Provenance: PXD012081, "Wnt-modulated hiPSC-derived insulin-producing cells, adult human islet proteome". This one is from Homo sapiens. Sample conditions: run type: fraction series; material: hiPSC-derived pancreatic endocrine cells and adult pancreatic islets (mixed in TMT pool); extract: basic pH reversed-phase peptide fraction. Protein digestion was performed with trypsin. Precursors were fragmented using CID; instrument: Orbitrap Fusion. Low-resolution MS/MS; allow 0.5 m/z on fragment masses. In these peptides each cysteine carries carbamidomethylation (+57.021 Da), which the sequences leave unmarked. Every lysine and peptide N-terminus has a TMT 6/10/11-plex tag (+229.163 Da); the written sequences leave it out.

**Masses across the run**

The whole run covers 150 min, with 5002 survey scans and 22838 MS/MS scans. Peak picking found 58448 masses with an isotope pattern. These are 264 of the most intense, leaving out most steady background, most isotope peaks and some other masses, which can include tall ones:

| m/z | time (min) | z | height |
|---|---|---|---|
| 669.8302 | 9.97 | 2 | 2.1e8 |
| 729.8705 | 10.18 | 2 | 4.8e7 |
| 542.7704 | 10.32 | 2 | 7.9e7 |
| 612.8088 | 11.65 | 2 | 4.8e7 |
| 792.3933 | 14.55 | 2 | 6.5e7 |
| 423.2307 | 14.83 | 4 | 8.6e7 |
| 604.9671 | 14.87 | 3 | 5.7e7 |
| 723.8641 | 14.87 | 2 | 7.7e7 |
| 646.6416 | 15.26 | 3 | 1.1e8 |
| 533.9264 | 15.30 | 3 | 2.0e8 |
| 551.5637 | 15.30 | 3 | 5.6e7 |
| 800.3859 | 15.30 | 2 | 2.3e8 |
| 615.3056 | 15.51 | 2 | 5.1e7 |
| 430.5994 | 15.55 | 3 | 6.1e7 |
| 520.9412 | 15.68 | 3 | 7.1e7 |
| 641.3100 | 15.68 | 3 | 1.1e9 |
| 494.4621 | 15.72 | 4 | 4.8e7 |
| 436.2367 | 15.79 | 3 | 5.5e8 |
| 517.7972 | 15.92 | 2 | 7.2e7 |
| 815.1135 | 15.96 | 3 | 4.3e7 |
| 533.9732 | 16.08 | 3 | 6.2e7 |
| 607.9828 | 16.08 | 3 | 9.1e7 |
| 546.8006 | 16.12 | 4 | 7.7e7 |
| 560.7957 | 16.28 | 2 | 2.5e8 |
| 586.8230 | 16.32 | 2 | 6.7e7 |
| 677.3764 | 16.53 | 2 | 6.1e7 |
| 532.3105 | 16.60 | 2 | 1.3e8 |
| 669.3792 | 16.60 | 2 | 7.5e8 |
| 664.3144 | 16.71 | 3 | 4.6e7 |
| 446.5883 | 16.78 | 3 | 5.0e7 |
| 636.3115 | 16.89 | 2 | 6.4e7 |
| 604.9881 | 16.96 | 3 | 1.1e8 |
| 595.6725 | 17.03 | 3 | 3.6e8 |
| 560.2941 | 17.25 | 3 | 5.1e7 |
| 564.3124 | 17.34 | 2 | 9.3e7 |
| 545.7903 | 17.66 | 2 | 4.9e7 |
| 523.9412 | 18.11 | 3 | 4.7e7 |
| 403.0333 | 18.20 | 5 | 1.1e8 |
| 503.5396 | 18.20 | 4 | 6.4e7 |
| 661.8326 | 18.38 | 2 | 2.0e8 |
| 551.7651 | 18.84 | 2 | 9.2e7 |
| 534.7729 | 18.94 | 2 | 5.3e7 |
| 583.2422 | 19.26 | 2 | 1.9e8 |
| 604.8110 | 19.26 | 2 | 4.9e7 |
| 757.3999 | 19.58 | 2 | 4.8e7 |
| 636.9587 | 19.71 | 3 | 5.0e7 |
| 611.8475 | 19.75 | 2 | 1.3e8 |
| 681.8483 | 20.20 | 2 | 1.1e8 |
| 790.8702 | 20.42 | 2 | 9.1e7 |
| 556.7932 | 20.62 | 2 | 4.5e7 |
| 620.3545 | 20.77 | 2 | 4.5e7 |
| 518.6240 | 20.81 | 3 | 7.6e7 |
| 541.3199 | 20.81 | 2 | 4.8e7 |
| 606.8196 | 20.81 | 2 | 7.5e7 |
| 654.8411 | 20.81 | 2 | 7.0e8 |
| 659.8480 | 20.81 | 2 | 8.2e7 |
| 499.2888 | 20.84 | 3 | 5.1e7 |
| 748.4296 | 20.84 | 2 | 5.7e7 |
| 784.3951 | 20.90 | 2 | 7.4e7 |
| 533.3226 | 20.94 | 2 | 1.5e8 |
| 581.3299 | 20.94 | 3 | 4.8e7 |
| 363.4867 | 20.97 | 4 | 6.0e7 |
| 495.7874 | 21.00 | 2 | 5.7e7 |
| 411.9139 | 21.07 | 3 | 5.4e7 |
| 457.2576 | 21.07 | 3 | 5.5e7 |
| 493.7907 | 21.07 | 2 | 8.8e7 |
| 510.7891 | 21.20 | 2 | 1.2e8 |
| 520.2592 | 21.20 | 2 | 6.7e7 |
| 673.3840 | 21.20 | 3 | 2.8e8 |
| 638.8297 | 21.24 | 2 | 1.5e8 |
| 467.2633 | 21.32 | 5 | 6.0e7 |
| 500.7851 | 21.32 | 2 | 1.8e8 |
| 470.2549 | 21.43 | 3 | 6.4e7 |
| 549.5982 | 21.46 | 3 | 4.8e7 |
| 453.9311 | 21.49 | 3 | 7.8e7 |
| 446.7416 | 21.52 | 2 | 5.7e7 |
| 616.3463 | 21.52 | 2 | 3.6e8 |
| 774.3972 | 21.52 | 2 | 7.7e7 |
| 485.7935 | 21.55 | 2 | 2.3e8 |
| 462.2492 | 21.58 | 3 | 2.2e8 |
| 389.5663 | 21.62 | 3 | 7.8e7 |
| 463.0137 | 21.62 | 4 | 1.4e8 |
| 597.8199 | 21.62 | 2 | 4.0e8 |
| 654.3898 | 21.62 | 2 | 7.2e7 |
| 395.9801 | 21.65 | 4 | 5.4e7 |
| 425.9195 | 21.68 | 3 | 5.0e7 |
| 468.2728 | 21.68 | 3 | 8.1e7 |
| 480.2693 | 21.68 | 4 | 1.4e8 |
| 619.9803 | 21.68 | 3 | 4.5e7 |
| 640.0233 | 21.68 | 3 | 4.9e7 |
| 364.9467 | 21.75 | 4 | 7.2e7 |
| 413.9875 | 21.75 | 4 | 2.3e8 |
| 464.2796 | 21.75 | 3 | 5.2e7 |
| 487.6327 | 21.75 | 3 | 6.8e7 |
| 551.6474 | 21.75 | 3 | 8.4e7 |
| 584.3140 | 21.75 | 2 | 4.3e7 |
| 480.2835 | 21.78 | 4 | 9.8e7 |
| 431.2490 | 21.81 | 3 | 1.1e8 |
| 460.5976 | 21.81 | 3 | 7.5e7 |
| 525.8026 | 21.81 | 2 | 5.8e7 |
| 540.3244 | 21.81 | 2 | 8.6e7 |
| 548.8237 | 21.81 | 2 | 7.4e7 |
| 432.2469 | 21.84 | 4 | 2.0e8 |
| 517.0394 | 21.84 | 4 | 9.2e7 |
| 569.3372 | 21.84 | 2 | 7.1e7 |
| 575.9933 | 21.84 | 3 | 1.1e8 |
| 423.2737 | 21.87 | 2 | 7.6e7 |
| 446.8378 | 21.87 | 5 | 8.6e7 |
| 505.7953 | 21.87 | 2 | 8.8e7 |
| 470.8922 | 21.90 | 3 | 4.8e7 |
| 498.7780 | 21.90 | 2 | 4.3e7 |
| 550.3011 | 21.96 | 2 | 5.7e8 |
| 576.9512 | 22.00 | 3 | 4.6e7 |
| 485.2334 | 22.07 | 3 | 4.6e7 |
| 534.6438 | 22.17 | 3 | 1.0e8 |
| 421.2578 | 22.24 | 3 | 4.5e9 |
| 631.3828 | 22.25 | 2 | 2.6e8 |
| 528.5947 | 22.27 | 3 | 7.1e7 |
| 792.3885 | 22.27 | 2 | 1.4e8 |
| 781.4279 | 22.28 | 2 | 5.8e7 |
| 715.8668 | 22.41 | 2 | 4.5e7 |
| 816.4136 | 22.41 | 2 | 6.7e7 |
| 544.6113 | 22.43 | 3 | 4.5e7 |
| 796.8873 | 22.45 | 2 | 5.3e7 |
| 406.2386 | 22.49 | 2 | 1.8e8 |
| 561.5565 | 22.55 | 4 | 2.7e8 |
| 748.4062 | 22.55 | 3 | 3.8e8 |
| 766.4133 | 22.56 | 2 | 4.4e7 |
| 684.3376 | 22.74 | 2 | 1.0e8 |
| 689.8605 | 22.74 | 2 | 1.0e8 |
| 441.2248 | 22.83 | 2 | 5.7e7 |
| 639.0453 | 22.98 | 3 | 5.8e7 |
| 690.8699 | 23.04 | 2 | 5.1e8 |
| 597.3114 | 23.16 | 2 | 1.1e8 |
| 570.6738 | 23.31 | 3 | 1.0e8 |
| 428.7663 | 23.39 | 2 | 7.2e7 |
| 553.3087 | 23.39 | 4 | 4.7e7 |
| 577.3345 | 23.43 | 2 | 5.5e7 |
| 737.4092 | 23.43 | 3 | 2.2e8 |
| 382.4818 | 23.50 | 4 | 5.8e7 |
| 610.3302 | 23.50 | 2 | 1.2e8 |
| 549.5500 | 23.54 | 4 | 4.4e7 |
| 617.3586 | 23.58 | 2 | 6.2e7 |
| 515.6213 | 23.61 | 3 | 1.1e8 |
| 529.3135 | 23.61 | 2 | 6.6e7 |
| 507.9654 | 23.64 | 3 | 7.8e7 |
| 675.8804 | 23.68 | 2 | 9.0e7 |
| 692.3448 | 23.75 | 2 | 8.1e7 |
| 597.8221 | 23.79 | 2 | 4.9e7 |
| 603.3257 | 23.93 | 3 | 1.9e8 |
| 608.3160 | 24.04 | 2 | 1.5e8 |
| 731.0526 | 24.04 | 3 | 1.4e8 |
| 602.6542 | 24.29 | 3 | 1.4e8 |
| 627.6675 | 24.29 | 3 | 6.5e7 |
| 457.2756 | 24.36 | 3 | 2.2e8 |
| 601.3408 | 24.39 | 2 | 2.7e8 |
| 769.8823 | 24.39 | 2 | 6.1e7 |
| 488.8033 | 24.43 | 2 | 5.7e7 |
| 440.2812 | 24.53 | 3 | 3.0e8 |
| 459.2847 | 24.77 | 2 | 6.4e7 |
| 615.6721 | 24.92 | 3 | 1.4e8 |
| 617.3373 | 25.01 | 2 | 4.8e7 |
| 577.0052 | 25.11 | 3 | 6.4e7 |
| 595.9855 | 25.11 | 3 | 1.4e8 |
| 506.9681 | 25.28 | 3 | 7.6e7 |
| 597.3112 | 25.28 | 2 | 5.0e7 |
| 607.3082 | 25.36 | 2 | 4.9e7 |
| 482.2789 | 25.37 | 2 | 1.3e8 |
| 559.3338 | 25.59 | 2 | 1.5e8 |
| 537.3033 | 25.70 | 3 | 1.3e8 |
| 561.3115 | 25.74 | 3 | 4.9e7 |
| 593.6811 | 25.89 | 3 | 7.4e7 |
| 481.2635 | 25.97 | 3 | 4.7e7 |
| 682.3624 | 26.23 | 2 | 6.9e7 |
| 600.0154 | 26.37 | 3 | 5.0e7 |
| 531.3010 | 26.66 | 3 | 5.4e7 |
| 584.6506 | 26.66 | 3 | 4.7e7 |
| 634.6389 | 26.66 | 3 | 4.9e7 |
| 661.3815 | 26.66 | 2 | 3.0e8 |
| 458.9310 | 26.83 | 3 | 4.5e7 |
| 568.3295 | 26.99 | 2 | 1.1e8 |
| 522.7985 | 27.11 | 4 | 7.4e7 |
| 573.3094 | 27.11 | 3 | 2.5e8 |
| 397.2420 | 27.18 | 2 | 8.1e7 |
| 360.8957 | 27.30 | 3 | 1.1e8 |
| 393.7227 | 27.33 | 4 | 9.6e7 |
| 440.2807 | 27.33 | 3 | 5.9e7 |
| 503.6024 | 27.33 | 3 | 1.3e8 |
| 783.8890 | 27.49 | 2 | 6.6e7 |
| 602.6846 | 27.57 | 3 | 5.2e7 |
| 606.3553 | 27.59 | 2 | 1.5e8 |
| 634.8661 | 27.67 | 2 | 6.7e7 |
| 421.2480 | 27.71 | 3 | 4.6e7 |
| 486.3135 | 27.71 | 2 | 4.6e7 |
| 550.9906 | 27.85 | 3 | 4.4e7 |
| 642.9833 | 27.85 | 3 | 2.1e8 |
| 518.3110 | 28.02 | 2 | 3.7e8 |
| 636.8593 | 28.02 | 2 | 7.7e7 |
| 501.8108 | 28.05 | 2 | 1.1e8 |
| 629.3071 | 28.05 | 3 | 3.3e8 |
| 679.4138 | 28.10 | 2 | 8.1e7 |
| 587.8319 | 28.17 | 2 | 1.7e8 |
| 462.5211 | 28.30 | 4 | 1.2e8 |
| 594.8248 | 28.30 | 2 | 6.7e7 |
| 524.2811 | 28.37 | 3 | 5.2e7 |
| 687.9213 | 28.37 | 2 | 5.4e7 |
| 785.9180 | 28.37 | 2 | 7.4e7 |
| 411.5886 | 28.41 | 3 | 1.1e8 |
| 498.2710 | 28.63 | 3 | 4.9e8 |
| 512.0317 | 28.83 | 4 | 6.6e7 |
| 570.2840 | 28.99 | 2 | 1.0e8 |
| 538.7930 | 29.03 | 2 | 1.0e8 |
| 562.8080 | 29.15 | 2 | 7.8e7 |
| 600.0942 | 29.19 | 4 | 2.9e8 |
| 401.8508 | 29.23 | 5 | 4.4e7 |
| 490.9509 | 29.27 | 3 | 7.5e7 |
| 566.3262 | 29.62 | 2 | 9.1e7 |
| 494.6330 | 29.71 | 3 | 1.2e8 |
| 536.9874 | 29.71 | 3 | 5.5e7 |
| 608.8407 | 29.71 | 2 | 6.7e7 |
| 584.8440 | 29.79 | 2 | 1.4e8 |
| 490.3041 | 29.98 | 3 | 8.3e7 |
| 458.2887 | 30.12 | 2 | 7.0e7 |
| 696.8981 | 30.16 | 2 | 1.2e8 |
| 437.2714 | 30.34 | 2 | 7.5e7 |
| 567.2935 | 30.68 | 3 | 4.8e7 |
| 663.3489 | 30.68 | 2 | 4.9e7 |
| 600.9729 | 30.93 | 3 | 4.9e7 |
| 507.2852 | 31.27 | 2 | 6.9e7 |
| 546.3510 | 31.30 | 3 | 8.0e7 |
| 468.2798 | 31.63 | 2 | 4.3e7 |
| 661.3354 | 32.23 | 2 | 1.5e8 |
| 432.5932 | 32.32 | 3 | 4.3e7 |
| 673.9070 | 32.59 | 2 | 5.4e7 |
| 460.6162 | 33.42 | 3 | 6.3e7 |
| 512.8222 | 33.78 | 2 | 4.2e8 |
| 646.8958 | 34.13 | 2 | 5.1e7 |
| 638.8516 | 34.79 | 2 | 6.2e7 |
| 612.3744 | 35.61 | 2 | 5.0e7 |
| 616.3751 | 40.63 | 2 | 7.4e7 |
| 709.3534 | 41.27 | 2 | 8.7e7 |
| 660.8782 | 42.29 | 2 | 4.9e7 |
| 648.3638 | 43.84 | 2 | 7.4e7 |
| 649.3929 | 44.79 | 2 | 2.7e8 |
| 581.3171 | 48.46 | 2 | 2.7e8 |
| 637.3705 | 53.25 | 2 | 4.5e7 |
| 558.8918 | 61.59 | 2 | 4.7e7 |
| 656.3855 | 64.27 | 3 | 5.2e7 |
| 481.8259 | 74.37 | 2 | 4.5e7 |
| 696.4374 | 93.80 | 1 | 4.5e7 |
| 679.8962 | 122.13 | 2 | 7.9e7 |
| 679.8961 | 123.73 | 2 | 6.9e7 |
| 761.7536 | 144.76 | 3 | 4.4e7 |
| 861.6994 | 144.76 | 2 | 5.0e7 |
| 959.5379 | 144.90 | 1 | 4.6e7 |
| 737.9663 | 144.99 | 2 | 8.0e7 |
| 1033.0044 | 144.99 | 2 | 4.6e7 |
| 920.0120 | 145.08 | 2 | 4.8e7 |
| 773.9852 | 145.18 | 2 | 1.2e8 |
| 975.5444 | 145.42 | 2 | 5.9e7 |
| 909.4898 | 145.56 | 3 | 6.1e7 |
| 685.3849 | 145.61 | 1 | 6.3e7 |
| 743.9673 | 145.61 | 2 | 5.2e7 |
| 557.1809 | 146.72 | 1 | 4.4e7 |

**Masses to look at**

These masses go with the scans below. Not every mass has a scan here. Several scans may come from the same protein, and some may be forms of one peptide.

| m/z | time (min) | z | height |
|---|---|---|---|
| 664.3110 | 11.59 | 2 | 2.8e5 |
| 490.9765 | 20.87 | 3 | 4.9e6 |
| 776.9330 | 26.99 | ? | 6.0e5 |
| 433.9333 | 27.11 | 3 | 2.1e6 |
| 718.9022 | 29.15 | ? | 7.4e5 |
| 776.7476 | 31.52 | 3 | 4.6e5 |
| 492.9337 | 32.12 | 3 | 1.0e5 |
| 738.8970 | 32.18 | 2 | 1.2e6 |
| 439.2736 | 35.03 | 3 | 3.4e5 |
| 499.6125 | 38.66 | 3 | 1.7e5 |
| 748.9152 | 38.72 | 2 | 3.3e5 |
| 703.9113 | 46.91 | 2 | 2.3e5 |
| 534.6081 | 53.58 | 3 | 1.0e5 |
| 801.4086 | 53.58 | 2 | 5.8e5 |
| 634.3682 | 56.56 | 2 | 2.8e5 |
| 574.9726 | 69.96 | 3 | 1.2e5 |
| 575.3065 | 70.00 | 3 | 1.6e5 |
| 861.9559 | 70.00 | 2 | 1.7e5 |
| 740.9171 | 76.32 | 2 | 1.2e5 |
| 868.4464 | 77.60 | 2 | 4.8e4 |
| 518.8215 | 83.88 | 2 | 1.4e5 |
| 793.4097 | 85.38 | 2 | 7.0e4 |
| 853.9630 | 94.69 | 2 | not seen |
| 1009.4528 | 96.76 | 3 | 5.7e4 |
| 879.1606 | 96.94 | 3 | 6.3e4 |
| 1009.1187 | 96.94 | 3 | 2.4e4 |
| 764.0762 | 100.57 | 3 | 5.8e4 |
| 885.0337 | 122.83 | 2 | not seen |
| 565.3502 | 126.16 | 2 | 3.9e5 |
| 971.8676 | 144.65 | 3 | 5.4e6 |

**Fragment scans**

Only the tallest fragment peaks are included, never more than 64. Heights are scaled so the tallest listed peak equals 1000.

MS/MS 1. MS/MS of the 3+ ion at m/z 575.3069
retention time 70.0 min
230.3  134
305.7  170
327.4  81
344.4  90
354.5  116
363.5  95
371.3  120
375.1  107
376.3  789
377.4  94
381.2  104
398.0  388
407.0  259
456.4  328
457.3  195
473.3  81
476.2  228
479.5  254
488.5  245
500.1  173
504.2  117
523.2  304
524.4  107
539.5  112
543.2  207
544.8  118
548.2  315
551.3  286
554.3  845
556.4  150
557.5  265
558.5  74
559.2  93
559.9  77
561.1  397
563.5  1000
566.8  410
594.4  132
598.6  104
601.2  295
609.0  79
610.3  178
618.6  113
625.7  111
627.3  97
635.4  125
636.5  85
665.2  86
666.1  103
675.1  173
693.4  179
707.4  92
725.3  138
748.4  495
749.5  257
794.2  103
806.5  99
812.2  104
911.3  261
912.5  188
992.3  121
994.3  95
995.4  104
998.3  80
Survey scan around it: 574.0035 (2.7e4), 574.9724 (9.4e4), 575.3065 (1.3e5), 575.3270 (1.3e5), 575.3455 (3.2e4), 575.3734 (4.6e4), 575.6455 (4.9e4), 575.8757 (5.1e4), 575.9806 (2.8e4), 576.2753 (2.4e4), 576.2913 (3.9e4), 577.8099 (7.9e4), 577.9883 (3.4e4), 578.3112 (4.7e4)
Leading candidate: EYILYSDSM(ox)K picked at isotope +1
Certainty: confident, 99%
From: Sorting nexin-30 (SNX30, Q5VWJ9)
Fragment matches: 305.7 -> y3++ | 376.3 -> y1 | 377.4 -> y1 isotope | 456.4 -> b5++ | 488.5 -> y6++ | 504.2 -> b2-H2O | 523.2 -> y2 | 524.4 -> y2 isotope | 544.8 -> y7++ | 548.2 -> b7-H2O++ | 557.5 -> b7++ | 610.3 -> y3 | 635.4 -> b3 | 725.3 -> y4 | 748.4 -> b4 | 749.5 -> b4 isotope

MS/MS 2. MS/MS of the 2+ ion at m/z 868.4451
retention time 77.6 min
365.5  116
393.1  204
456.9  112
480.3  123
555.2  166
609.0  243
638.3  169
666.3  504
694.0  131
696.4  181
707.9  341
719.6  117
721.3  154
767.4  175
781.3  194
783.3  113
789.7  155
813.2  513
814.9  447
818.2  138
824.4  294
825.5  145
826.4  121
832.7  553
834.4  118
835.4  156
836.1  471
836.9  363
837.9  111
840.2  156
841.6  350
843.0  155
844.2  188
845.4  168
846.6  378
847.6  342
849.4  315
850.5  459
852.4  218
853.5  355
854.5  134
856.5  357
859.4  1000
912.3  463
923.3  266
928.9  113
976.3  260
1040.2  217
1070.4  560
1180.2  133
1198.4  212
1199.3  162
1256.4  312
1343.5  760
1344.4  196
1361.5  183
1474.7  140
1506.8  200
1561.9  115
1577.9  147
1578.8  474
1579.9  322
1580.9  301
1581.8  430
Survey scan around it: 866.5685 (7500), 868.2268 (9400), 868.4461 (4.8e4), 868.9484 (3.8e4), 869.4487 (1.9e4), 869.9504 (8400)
Leading candidate: YSGEFVQSAYLSR
Certainty: confident, 99%
From: Mediator of RNA polymerase II transcription subunit 12 (MED12, Q93074)
Fragment matches: 393.1 -> b1 | 638.3 -> a4 | 666.3 -> b4 | 813.2 -> b5 | 824.4 -> y7 | 825.5 -> y7 isotope | 859.4 -> p-H2O++ | 912.3 -> b6 | 923.3 -> y8 | 1070.4 -> y9 | 1198.4 -> b9 | 1199.3 -> b9 isotope | 1256.4 -> y11 | 1343.5 -> y12 | 1344.4 -> y12 isotope | 1361.5 -> b10

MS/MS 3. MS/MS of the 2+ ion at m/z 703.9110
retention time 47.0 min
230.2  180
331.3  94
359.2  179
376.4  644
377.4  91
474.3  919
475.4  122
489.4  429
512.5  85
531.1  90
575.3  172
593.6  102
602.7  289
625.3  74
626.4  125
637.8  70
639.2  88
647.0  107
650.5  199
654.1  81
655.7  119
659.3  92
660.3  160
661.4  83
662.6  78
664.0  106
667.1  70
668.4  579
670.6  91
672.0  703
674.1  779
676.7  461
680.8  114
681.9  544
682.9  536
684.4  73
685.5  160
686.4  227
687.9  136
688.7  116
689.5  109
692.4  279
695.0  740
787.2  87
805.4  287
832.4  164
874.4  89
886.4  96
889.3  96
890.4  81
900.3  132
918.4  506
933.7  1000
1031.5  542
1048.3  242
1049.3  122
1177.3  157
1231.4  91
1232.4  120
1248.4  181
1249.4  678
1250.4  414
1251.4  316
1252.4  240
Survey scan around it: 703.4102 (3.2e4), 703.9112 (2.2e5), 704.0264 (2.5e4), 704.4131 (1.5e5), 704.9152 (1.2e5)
Leading candidate: EDTETLIK
Certainty: confident, 99%
From: Testis-expressed protein 10 (TEX10, Q9NXF1)
Fragment matches: 331.3 -> a1 | 359.2 -> b1 | 376.4 -> y1 | 377.4 -> y1 isotope | 474.3 -> b2 | 475.4 -> b2 isotope | 489.4 -> y2 | 575.3 -> b3 | 602.7 -> y3 | 685.5 -> y4-H2O | 686.4 -> b4-H2O or y4-NH3 | 695.0 -> p-H2O++ | 805.4 -> b5 | 832.4 -> y5 | 918.4 -> b6 | 933.7 -> y6 | 1031.5 -> b7

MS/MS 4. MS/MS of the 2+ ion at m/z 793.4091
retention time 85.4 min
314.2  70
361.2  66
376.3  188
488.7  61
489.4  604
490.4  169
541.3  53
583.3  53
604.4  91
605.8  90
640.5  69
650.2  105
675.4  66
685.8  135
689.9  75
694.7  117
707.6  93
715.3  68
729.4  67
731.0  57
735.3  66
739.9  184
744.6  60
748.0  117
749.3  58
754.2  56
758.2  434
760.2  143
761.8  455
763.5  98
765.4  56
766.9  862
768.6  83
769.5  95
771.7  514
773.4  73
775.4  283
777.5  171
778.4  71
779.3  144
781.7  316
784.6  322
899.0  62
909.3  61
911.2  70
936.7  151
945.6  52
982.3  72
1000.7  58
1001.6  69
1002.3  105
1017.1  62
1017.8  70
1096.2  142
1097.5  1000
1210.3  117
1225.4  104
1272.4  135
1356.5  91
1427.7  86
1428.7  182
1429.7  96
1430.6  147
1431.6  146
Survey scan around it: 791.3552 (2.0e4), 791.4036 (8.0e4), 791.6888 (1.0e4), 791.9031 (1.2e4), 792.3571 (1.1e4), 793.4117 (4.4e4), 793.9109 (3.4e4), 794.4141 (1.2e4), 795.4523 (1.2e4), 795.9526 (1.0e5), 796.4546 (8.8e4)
Leading candidate: MECFNADLK
Certainty: confident, 99%
From: Sorting nexin-30 (SNX30, Q5VWJ9)
Fragment matches: 361.2 -> b1 | 376.3 -> y1 | 489.4 -> y2 | 604.4 -> y3 | 650.2 -> b3 | 675.4 -> y4 | 779.3 -> b4-H2O | 784.6 -> p-H2O++ | 936.7 -> y6 | 1097.5 -> b7

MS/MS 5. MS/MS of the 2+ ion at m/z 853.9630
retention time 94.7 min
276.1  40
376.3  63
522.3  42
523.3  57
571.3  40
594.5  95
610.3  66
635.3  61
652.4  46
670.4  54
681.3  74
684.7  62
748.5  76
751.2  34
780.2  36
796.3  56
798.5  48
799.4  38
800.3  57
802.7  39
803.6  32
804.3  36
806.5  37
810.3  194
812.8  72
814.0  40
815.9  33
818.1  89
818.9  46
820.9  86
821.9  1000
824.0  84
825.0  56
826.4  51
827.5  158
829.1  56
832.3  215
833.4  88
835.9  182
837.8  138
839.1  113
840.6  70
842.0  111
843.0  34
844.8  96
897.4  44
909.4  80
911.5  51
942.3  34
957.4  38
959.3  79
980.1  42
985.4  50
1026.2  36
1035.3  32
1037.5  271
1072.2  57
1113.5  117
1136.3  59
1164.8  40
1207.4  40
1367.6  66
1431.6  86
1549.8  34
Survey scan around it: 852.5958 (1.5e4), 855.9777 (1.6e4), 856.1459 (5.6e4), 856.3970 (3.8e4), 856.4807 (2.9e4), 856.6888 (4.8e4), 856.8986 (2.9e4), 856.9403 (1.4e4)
Leading candidate: EYILYSDSMK
Certainty: fairly confident, 90%
From: Sorting nexin-30 (SNX30, Q5VWJ9)
Fragment matches: 376.3 -> y1 | 522.3 -> b2 | 594.5 -> y3 | 635.3 -> b3 | 748.5 -> b4 | 796.3 -> y5 | 844.8 -> p-H2O++ | 911.5 -> b5 | 1113.5 -> b7

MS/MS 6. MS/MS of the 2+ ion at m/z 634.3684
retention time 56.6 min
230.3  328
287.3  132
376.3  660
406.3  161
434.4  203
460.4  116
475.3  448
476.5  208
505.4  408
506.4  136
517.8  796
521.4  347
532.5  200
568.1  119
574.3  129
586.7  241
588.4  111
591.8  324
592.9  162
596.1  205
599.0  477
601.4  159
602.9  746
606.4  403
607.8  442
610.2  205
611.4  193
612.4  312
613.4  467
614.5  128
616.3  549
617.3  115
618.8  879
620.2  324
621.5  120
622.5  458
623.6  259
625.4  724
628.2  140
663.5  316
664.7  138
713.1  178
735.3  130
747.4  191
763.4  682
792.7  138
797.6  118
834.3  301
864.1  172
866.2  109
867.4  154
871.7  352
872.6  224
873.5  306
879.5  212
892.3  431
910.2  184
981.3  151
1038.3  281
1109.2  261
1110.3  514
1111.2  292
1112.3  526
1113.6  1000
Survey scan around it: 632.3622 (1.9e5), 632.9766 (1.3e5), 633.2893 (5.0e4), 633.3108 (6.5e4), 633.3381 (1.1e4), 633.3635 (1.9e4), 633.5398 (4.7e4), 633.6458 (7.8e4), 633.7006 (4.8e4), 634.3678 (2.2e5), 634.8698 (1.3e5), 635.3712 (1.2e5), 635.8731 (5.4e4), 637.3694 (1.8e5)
Leading candidate: GFSLEEK
Certainty: fairly confident, 95%
From: Lysine-specific demethylase 2B (KDM2B, Q8NHM5)
Fragment matches: 287.3 -> b1 | 376.3 -> y1 | 406.3 -> a2 | 434.4 -> b2 | 505.4 -> y2 | 506.4 -> y2 isotope | 521.4 -> b3 | 616.3 -> b4-H2O or y3-H2O | 625.4 -> p-H2O++ | 747.4 -> y4 | 763.4 -> b5 | 834.3 -> y5 | 892.3 -> b6 | 981.3 -> y6

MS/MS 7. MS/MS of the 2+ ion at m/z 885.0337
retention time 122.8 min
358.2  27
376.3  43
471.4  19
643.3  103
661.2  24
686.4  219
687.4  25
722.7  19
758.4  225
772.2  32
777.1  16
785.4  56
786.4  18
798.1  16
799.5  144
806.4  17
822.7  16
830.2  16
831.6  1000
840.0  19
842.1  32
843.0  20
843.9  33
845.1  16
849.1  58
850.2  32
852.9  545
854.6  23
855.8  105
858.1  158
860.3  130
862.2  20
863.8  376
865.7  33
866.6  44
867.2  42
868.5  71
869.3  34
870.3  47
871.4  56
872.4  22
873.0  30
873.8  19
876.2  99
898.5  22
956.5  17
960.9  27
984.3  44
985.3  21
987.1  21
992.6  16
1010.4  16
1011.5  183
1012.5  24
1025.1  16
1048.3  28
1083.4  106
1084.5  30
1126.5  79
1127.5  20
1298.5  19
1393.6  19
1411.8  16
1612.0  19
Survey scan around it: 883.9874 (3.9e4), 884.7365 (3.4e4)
Leading candidate: QIGDN(deam)LIVPGGVK
Certainty: confident, 99%
From: Dihydropyrimidinase-related protein 3 (DPYSL3, Q14195)
Fragment matches: 376.3 -> y1 | 643.3 -> b4 | 686.4 -> y5 | 687.4 -> y5 isotope | 758.4 -> b5 | 785.4 -> y6 | 786.4 -> y6 isotope | 871.4 -> b6 | 872.4 -> b6 isotope | 876.2 -> p-H2O++ | 898.5 -> y7 | 984.3 -> b7 | 985.3 -> b7 isotope | 1011.5 -> y8 | 1012.5 -> y8 isotope | 1083.4 -> b8 | 1084.5 -> b8 isotope | 1126.5 -> y9 | 1127.5 -> y9 isotope

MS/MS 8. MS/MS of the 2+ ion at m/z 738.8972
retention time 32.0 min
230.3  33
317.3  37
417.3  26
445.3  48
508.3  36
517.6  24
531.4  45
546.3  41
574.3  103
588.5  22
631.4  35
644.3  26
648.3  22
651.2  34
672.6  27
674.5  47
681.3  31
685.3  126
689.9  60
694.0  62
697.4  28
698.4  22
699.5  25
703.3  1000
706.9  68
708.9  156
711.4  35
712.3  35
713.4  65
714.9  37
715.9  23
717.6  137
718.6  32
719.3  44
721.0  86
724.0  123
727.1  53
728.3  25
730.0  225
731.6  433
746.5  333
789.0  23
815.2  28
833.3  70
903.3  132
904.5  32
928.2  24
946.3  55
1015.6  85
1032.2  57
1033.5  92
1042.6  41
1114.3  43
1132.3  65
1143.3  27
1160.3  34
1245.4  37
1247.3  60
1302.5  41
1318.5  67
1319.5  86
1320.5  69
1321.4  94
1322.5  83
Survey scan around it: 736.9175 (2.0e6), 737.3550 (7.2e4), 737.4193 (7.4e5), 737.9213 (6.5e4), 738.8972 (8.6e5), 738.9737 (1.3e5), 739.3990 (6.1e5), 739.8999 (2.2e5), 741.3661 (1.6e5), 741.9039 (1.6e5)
Leading candidate: SQEGDSISVIGR
Certainty: confident, 99%
From: Carboxypeptidase D (CPD, O75976)
Fragment matches: 317.3 -> b1 | 417.3 -> a2 | 445.3 -> b2 | 531.4 -> y5 | 546.3 -> a3 | 574.3 -> b3 | 631.4 -> b4 | 713.4 -> y7-H2O | 728.3 -> b5-H2O | 730.0 -> p-H2O++ | 731.6 -> y7 | 746.5 -> b5 | 833.3 -> b6 | 903.3 -> y9 | 904.5 -> y9 isotope | 1015.6 -> b8-H2O or y10-NH3 | 1033.5 -> b8

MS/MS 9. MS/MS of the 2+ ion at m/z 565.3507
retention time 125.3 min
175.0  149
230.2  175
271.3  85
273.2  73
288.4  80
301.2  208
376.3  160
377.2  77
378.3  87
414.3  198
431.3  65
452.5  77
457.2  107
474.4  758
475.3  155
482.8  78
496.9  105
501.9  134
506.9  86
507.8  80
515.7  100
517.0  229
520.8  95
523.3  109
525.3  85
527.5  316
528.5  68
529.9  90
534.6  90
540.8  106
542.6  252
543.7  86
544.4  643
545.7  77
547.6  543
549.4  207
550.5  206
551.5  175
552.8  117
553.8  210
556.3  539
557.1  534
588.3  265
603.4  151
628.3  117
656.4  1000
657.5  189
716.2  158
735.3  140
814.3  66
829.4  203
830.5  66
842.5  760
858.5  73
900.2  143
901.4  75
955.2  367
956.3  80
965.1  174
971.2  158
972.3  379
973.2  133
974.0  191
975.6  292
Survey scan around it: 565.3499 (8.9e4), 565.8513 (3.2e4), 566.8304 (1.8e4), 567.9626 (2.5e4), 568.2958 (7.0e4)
Leading candidate: ALIEWIR
Certainty: confident, 99%
From: Carboxypeptidase D (CPD, O75976)
Fragment matches: 175.0 -> y1 | 273.2 -> a1 | 288.4 -> y2 | 301.2 -> b1 | 414.3 -> b2 | 474.4 -> y3 | 475.3 -> y3 isotope | 527.5 -> b3 | 528.5 -> b3 isotope | 556.3 -> p-H2O++ | 603.4 -> y4 | 656.4 -> b4 | 657.5 -> b4 isotope | 829.4 -> y6 | 830.5 -> y6 isotope | 842.5 -> b5

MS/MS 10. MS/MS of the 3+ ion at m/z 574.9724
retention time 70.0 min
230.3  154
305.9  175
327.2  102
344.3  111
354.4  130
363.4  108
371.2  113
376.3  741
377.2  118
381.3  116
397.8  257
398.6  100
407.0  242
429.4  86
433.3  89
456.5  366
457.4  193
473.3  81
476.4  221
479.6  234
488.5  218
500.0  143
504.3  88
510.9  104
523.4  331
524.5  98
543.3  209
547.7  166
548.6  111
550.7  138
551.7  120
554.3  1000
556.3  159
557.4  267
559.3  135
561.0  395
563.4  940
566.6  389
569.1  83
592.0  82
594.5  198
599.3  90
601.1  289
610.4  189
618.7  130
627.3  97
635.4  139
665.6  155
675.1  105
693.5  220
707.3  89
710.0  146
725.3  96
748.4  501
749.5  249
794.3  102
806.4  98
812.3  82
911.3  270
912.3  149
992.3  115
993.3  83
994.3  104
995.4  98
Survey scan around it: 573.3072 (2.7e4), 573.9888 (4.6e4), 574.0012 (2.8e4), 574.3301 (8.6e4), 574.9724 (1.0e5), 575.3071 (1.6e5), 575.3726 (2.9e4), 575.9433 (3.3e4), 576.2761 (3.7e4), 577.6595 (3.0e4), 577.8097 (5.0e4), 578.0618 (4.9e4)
Relative to scan 5, the neutral mass is about 15.98 Da heavier. Shared peaks include scan 5's b3, b4 and y1. Moved by the same mass: that scan's y3 to 610.4.
Leading candidate: EYILYSDSM(ox)K
Certainty: confident, 99%
From: Sorting nexin-30 (SNX30, Q5VWJ9)
Fragment matches: 376.3 -> y1 | 377.2 -> y1 isotope | 456.5 -> b5++ | 488.5 -> y6++ | 500.0 -> b6++ | 504.3 -> b2-H2O | 523.4 -> y2 | 524.5 -> y2 isotope | 557.4 -> b7++ | 569.1 -> p-H2O+++ | 601.1 -> b8++ or y8++ | 610.4 -> y3 | 635.4 -> b3 | 707.3 -> y4-H2O | 725.3 -> y4 | 748.4 -> b4 | 749.5 -> b4 isotope

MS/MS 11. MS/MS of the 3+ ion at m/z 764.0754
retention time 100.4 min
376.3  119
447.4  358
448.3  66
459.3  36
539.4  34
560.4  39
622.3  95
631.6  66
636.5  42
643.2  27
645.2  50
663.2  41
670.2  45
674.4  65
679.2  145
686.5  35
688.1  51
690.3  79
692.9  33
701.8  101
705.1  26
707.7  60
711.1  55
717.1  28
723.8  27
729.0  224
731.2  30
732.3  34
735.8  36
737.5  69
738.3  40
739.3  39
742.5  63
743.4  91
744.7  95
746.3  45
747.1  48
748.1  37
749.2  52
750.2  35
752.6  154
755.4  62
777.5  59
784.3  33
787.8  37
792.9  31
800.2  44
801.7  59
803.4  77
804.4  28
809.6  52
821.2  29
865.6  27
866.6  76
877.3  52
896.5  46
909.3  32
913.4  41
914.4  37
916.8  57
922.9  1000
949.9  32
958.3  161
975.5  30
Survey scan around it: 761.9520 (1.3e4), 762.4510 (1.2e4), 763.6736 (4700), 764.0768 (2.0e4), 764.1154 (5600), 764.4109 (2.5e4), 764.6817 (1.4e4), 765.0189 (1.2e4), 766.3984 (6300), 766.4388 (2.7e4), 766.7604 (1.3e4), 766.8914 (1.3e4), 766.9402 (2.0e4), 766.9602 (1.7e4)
Leading candidate: QTPNNEM(ox)NSLLENIAK
Certainty: confident, 99%
From: Mediator of RNA polymerase II transcription subunit 12 (MED12, Q93074)
Fragment matches: 376.3 -> y1 | 447.4 -> y2 | 448.3 -> y2 isotope | 459.3 -> b2 | 560.4 -> y3 | 622.3 -> b9-H2O++ | 674.4 -> y4 | 744.7 -> b11++ | 896.5 -> b6-NH3 | 922.9 -> b14++ | 958.3 -> b15++ or y15-H2O++

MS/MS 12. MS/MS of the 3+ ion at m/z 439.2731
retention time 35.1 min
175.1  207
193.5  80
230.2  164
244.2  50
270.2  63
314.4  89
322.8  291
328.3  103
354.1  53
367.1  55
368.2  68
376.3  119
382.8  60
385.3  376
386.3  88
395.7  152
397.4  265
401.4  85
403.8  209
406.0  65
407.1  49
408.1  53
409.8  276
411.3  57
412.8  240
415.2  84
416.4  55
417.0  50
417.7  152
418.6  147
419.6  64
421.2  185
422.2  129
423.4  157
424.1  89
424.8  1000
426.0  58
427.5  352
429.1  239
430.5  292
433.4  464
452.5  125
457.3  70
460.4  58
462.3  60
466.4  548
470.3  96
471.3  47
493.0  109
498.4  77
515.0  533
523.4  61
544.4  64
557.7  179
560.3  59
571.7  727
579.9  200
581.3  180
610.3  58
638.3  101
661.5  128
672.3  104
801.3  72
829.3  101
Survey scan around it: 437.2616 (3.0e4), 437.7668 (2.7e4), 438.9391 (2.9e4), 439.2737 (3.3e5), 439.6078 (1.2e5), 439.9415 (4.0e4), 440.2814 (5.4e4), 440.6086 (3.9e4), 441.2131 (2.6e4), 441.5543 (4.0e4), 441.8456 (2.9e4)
Leading candidate: RTPAYIPIR
Certainty: confident, 99%
From: Procollagen galactosyltransferase 1 (COLGALT1, Q8NBJ5)
Fragment matches: 175.1 -> y1 | 244.2 -> b2++ | 270.2 -> y2-H2O | 328.3 -> b4++ | 368.2 -> y3-NH3 | 385.3 -> y3 | 409.8 -> b5++ | 415.2 -> y7++ | 433.4 -> p-H2O+++ | 466.4 -> b6++ | 470.3 -> b2-NH3 | 498.4 -> y4 | 515.0 -> b7++ | 571.7 -> b8++ | 661.5 -> y5

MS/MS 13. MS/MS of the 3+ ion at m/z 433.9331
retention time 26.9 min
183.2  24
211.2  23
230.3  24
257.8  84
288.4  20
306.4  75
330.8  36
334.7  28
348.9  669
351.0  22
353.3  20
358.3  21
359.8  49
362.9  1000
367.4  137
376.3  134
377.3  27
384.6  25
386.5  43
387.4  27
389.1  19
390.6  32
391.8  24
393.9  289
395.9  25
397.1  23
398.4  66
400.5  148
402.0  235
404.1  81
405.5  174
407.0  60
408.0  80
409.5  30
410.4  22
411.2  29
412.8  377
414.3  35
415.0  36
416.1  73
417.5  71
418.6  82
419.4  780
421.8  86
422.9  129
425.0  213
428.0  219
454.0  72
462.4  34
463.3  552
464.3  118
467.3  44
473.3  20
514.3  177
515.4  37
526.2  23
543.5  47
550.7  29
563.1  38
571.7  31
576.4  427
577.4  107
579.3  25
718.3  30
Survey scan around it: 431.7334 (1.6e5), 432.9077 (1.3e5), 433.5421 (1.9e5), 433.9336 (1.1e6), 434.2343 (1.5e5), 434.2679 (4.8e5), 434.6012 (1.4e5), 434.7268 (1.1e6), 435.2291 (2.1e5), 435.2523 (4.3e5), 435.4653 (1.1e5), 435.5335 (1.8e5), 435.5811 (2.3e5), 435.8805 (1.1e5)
Leading candidate: HM(ox)PLLSK
Certainty: confident, 99%
From: Lysine-specific demethylase 2B (KDM2B, Q8NHM5)
Fragment matches: 257.8 -> b2++ | 362.9 -> b4++ | 376.3 -> y1 | 377.3 -> y1 isotope | 393.9 -> y5++ | 419.4 -> b5++ | 428.0 -> p-H2O+++ | 463.3 -> y2 | 464.3 -> y2 isotope | 467.3 -> y6++ | 514.3 -> b2 | 515.4 -> b2 isotope | 576.4 -> y3 | 577.4 -> y3 isotope

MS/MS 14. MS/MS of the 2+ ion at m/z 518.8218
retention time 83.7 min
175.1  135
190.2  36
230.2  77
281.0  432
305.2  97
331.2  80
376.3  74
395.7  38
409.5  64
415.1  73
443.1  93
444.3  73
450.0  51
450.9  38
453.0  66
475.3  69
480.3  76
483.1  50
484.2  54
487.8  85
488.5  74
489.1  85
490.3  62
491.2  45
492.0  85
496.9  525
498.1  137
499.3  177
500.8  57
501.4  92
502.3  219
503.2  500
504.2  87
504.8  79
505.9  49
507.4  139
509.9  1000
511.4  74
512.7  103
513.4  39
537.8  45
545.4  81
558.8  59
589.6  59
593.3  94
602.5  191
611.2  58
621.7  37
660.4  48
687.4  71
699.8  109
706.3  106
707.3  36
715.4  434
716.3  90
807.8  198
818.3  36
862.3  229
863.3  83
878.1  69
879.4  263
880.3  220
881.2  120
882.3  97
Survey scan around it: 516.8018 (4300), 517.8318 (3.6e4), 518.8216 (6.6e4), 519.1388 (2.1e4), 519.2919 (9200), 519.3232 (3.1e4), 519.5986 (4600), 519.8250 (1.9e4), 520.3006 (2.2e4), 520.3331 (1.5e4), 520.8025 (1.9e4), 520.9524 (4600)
Leading candidate: TLTGLFR
Certainty: confident, 98%
From: Serine protease 56 (PRSS56, P0CW18)
Fragment matches: 175.1 -> y1 | 305.2 -> y2-NH3 | 331.2 -> b1 | 475.3 -> y4-NH3 | 492.0 -> y4 | 509.9 -> p-H2O++ | 545.4 -> b3 | 593.3 -> y5 | 602.5 -> b4 | 687.4 -> a5 | 706.3 -> y6 | 707.3 -> y6 isotope | 715.4 -> b5 | 716.3 -> b5 isotope | 862.3 -> b6 | 863.3 -> b6 isotope

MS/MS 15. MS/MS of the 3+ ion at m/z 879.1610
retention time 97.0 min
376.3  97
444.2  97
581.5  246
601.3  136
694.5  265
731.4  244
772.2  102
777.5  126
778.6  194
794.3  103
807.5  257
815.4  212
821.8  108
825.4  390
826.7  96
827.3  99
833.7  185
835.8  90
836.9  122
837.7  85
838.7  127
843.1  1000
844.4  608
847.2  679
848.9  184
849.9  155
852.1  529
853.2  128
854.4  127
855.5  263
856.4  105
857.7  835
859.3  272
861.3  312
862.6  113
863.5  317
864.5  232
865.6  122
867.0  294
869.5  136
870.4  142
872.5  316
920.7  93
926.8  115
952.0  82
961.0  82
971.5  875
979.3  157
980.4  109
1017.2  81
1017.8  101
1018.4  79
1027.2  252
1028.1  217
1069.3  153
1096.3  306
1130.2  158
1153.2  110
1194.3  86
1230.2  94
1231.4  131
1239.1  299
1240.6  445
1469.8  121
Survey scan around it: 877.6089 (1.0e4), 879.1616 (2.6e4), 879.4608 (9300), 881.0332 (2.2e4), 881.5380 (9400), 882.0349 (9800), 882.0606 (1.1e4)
Leading candidate: TIHLPEQLKEDGTLPTNNR picked at isotope +1
Certainty: confident, 98%
From: Testis-expressed protein 10 (TEX10, Q9NXF1)
Fragment matches: 444.2 -> b2 | 581.5 -> b3 or b8++ | 601.3 -> y5 | 694.5 -> b4 | 731.4 -> y17+++ | 794.3 -> y12++ | 815.4 -> y7 | 855.5 -> y8-NH3 | 856.4 -> y8-NH3 isotope | 857.7 -> y13++ | 872.5 -> y8 | 920.7 -> b6 | 961.0 -> b13++ | 971.5 -> y15++ | 1017.8 -> b14++ | 1096.3 -> y17++

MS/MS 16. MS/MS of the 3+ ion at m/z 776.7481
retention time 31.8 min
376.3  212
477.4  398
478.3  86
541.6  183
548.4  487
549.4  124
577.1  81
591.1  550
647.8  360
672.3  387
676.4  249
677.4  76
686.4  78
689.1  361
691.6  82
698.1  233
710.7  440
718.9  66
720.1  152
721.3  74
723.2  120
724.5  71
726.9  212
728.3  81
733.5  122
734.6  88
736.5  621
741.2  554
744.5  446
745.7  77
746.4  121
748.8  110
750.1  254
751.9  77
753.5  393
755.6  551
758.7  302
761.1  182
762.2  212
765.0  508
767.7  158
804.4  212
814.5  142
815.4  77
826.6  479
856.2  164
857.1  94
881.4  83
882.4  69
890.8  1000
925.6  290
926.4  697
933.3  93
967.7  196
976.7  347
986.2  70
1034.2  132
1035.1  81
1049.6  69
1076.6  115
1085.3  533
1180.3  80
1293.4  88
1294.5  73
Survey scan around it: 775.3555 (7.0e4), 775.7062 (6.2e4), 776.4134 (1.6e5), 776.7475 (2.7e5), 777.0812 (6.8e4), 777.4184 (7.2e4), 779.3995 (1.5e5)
Leading candidate: HGEDSTPQVLTEQQATK picked at isotope +1
Certainty: confident, 99%
From: Gamma-tubulin complex component 5 (TUBGCP5, Q96RT8)
Fragment matches: 376.3 -> y1 | 477.4 -> y2 | 478.3 -> y2 isotope | 541.6 -> b8++ | 548.4 -> y3 | 549.4 -> y3 isotope | 591.1 -> b9++ | 647.8 -> b10++ | 676.4 -> y4 | 677.4 -> y4 isotope | 689.1 -> b11-H2O++ | 698.1 -> b11++ | 736.5 -> y11++ | 753.5 -> b12-H2O++ | 762.2 -> b12++ | 804.4 -> y5 | 826.6 -> b13++ | 881.4 -> b14-H2O++ | 890.8 -> b14++ | 926.4 -> b15++ | 967.7 -> b16-H2O++ | 976.7 -> b16++

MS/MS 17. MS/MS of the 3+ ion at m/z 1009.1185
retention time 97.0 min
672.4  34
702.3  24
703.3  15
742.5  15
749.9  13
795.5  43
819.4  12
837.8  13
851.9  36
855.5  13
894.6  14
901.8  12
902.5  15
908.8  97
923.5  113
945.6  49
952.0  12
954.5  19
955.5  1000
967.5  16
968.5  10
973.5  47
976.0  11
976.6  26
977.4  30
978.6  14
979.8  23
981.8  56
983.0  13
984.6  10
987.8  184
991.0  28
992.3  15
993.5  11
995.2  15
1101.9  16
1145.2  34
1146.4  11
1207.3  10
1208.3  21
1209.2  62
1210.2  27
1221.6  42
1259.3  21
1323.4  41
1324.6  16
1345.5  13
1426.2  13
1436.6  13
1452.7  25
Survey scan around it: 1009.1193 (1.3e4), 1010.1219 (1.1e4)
Leading candidate: GYLGINCVDACHLNPCENM(ox)GACVR
Certainty: fairly confident, 90%
From: Cadherin EGF LAG seven-pass G-type receptor 1 (CELSR1, Q9NYQ6)
Fragment matches: 795.5 -> b12++ | 851.9 -> b13++ | 908.8 -> b14++ | 1221.6 -> b9 | 1323.4 -> y11 | 1324.6 -> y11 isotope | 1452.7 -> b11

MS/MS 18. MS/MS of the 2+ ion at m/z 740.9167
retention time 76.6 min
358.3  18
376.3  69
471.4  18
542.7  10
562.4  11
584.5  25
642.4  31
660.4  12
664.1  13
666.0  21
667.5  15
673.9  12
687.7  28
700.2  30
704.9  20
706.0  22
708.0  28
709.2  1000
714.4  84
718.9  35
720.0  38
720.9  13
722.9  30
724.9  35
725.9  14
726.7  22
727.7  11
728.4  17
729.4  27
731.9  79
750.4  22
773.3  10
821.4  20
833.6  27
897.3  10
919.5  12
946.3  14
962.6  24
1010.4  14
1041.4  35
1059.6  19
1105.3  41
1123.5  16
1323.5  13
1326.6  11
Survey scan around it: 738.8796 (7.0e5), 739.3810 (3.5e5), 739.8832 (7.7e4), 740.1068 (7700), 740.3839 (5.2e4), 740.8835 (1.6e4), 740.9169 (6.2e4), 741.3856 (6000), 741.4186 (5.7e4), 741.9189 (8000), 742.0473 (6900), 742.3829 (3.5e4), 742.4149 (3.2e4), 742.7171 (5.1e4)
Leading candidate: QLLM(ox)GMADK
Certainty: confident, 99%
From: Sorting nexin-30 (SNX30, Q5VWJ9)
Fragment matches: 376.3 -> y1 | 584.5 -> b3 | 714.4 -> b4-NH3 | 731.9 -> p-H2O++ | 750.4 -> y5 | 962.6 -> a7

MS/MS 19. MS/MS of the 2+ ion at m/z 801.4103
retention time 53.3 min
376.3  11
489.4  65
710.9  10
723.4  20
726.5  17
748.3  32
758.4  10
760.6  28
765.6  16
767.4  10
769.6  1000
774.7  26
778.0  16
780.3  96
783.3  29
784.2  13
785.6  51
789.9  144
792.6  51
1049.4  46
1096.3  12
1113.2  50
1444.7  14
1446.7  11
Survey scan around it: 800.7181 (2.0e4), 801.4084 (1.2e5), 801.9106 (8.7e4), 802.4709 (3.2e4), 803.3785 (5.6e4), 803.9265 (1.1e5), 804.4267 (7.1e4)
Compared with scan 4, this peptide measures about 16.00 Da heavier. The peaks in common include scan 4's y1 and y2. Moved by the same mass: that scan's b7 to 1113.2.
Leading candidate: M(ox)ECFNADLK
Certainty: fairly confident, 90%
From: Sorting nexin-30 (SNX30, Q5VWJ9)
Fragment matches: 376.3 -> y1 | 489.4 -> y2 | 789.9 -> y5 | 792.6 -> p-H2O++ | 1113.2 -> b7

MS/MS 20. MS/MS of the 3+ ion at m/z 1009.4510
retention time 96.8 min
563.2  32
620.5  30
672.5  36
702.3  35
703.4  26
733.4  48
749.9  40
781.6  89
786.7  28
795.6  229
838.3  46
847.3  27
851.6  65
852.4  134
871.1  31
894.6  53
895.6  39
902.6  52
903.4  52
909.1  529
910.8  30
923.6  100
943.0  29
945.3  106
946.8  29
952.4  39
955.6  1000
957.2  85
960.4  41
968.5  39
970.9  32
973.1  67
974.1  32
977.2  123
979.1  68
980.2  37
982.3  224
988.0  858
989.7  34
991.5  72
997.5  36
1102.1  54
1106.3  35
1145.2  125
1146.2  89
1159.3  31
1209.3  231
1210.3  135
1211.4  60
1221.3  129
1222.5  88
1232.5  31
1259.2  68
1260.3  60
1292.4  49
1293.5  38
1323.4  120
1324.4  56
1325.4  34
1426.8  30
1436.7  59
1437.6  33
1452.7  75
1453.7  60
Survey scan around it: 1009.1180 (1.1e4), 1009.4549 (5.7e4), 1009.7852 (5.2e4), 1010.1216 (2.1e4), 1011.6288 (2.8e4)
Leading candidate: GYLGINCVDACHLNPCENM(ox)GACVR picked at isotope +1
Certainty: fairly confident, 95%
From: Cadherin EGF LAG seven-pass G-type receptor 1 (CELSR1, Q9NYQ6)
Fragment matches: 563.2 -> b3 | 733.4 -> b5 | 795.6 -> b12++ | 847.3 -> b6 | 852.4 -> b13++ | 909.1 -> b14++ | 952.4 -> y8 | 957.2 -> b15++ | 960.4 -> y16++ | 1106.3 -> b8 | 1209.3 -> y10 | 1210.3 -> y10 isotope | 1221.3 -> b9 | 1222.5 -> b9 isotope | 1292.4 -> b10 | 1293.5 -> b10 isotope | 1323.4 -> y11 | 1324.4 -> y11 isotope | 1436.7 -> y12 | 1437.6 -> y12 isotope | 1452.7 -> b11 | 1453.7 -> b11 isotope

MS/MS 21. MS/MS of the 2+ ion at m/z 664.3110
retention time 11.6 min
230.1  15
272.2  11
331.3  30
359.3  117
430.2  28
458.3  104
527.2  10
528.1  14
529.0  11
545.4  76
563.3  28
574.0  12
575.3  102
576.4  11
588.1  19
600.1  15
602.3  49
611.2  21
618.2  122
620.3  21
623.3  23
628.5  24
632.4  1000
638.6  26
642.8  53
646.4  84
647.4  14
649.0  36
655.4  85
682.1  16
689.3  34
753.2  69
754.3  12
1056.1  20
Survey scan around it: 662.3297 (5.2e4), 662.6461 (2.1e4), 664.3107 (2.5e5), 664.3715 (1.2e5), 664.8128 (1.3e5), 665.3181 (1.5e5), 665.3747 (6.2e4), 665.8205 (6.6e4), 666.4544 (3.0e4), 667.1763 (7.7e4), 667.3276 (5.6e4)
Leading candidate: TEDYGM(ox)GPGR
Certainty: tentative, 60%
From: Mediator of RNA polymerase II transcription subunit 12 (MED12, Q93074), if the peptide is right
Fragment matches: 331.3 -> b1 | 575.3 -> b3 | 576.4 -> b3 isotope | 655.4 -> p-H2O++ | 753.2 -> y7 | 754.3 -> y7 isotope

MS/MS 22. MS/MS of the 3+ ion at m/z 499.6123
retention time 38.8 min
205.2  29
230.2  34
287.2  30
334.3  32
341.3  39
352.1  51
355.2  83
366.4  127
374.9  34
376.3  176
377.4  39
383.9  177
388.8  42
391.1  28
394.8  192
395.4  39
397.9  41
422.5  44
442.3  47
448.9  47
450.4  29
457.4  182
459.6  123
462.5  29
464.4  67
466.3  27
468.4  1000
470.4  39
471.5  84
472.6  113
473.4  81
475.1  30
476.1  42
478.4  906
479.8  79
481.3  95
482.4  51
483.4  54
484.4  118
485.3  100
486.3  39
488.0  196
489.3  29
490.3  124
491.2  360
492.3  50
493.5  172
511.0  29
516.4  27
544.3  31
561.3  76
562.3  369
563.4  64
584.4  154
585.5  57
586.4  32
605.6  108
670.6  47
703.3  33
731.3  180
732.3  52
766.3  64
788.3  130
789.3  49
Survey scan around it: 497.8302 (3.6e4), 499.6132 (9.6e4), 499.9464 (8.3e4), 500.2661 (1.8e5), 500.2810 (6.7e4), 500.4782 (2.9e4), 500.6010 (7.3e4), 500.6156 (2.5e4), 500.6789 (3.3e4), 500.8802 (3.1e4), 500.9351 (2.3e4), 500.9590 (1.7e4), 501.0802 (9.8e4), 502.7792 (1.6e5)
Relative to scan 18, this peptide measures about 16.00 Da heavier. The peaks in common include scan 18's b3 and y1. Shifted by that mass: scan 18's y5 to 766.3.
Leading candidate: QLLM(ox)GM(ox)ADK
Certainty: confident, 99%
From: Sorting nexin-30 (SNX30, Q5VWJ9)
Fragment matches: 355.2 -> y4++ | 366.4 -> b4++ | 376.3 -> y1 | 377.4 -> y1 isotope | 383.9 -> y5++ | 394.8 -> b5++ | 457.4 -> y6++ | 468.4 -> b6++ | 491.2 -> y2 | 492.3 -> y2 isotope | 493.5 -> p-H2O+++ | 544.3 -> y3-H2O | 562.3 -> y3 | 563.4 -> y3 isotope | 584.4 -> b3 | 585.5 -> b3 isotope | 731.3 -> b4 | 732.3 -> b4 isotope | 766.3 -> y5 | 788.3 -> b5 | 789.3 -> b5 isotope

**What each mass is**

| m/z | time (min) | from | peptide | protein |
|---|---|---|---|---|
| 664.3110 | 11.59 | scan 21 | TEDYGM(ox)GPGR (uncertain) | MED12, if the peptide is right |
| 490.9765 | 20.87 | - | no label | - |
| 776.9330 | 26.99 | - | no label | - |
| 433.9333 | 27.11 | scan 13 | HM(ox)PLLSK | KDM2B |
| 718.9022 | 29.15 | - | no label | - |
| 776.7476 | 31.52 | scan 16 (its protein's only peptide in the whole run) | HGEDSTPQVLTEQQATK picked at isotope +1 | TUBGCP5 (rests on one peptide) |
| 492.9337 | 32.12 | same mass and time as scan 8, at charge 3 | SQEGDSISVIGR | CPD |
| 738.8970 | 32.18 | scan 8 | SQEGDSISVIGR | CPD |
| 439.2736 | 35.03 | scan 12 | RTPAYIPIR | COLGALT1 |
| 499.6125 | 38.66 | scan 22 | QLLM(ox)GM(ox)ADK | SNX30 |
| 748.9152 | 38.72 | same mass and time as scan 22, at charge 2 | QLLM(ox)GM(ox)ADK | SNX30 |
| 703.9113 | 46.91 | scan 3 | EDTETLIK | TEX10 |
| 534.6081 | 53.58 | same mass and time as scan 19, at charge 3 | M(ox)ECFNADLK | SNX30 |
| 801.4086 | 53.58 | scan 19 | M(ox)ECFNADLK | SNX30 |
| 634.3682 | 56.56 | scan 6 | GFSLEEK | KDM2B |
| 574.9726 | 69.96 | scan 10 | EYILYSDSM(ox)K | SNX30 |
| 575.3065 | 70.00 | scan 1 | EYILYSDSM(ox)K picked at isotope +1 | SNX30 |
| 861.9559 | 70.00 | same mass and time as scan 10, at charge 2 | EYILYSDSM(ox)K | SNX30 |
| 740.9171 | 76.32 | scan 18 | QLLM(ox)GMADK | SNX30 |
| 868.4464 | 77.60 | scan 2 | YSGEFVQSAYLSR | MED12 |
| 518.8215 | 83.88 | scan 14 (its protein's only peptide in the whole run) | TLTGLFR | PRSS56 (rests on one peptide) |
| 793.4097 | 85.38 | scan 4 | MECFNADLK | SNX30 |
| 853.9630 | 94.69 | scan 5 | EYILYSDSMK | SNX30 |
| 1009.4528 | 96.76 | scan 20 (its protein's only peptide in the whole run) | GYLGINCVDACHLNPCENM(ox)GACVR picked at isotope +1 | CELSR1 (rests on one peptide) |
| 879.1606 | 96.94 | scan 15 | TIHLPEQLKEDGTLPTNNR picked at isotope +1 | TEX10 |
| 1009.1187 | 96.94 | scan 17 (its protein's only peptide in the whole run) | GYLGINCVDACHLNPCENM(ox)GACVR | CELSR1 (rests on one peptide) |
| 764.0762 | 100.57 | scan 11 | QTPNNEM(ox)NSLLENIAK | MED12 |
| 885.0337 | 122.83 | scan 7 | QIGDN(deam)LIVPGGVK | DPYSL3 |
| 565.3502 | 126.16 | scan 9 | ALIEWIR | CPD |
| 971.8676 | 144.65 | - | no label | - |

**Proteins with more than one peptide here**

- Scans 1, 4, 5, 10, 18, 19 and 22: 3 peptides of Sorting nexin-30 (SNX30, Q5VWJ9). These scans cover residues 329-338, 379-387 and 403-411 of its 437 residues.
- Scans 2 and 11: 2 peptides of Mediator of RNA polymerase II transcription subunit 12 (MED12, Q93074). These scans cover residues 283-295 and 1369-1384 of its 2177 residues. Scan 21 may belong here too.
- Scans 3 and 15: 2 peptides of Testis-expressed protein 10 (TEX10, Q9NXF1). These scans cover residues 37-55 and 497-504 of its 929 residues.
- Scans 6 and 13: 2 peptides of Lysine-specific demethylase 2B (KDM2B, Q8NHM5). These scans cover residues 67-73 and 1236-1242 of its 1336 residues.
- Scans 8 and 9: 2 peptides of Carboxypeptidase D (CPD, O75976). These scans cover residues 240-246 and 614-625 of its 1380 residues.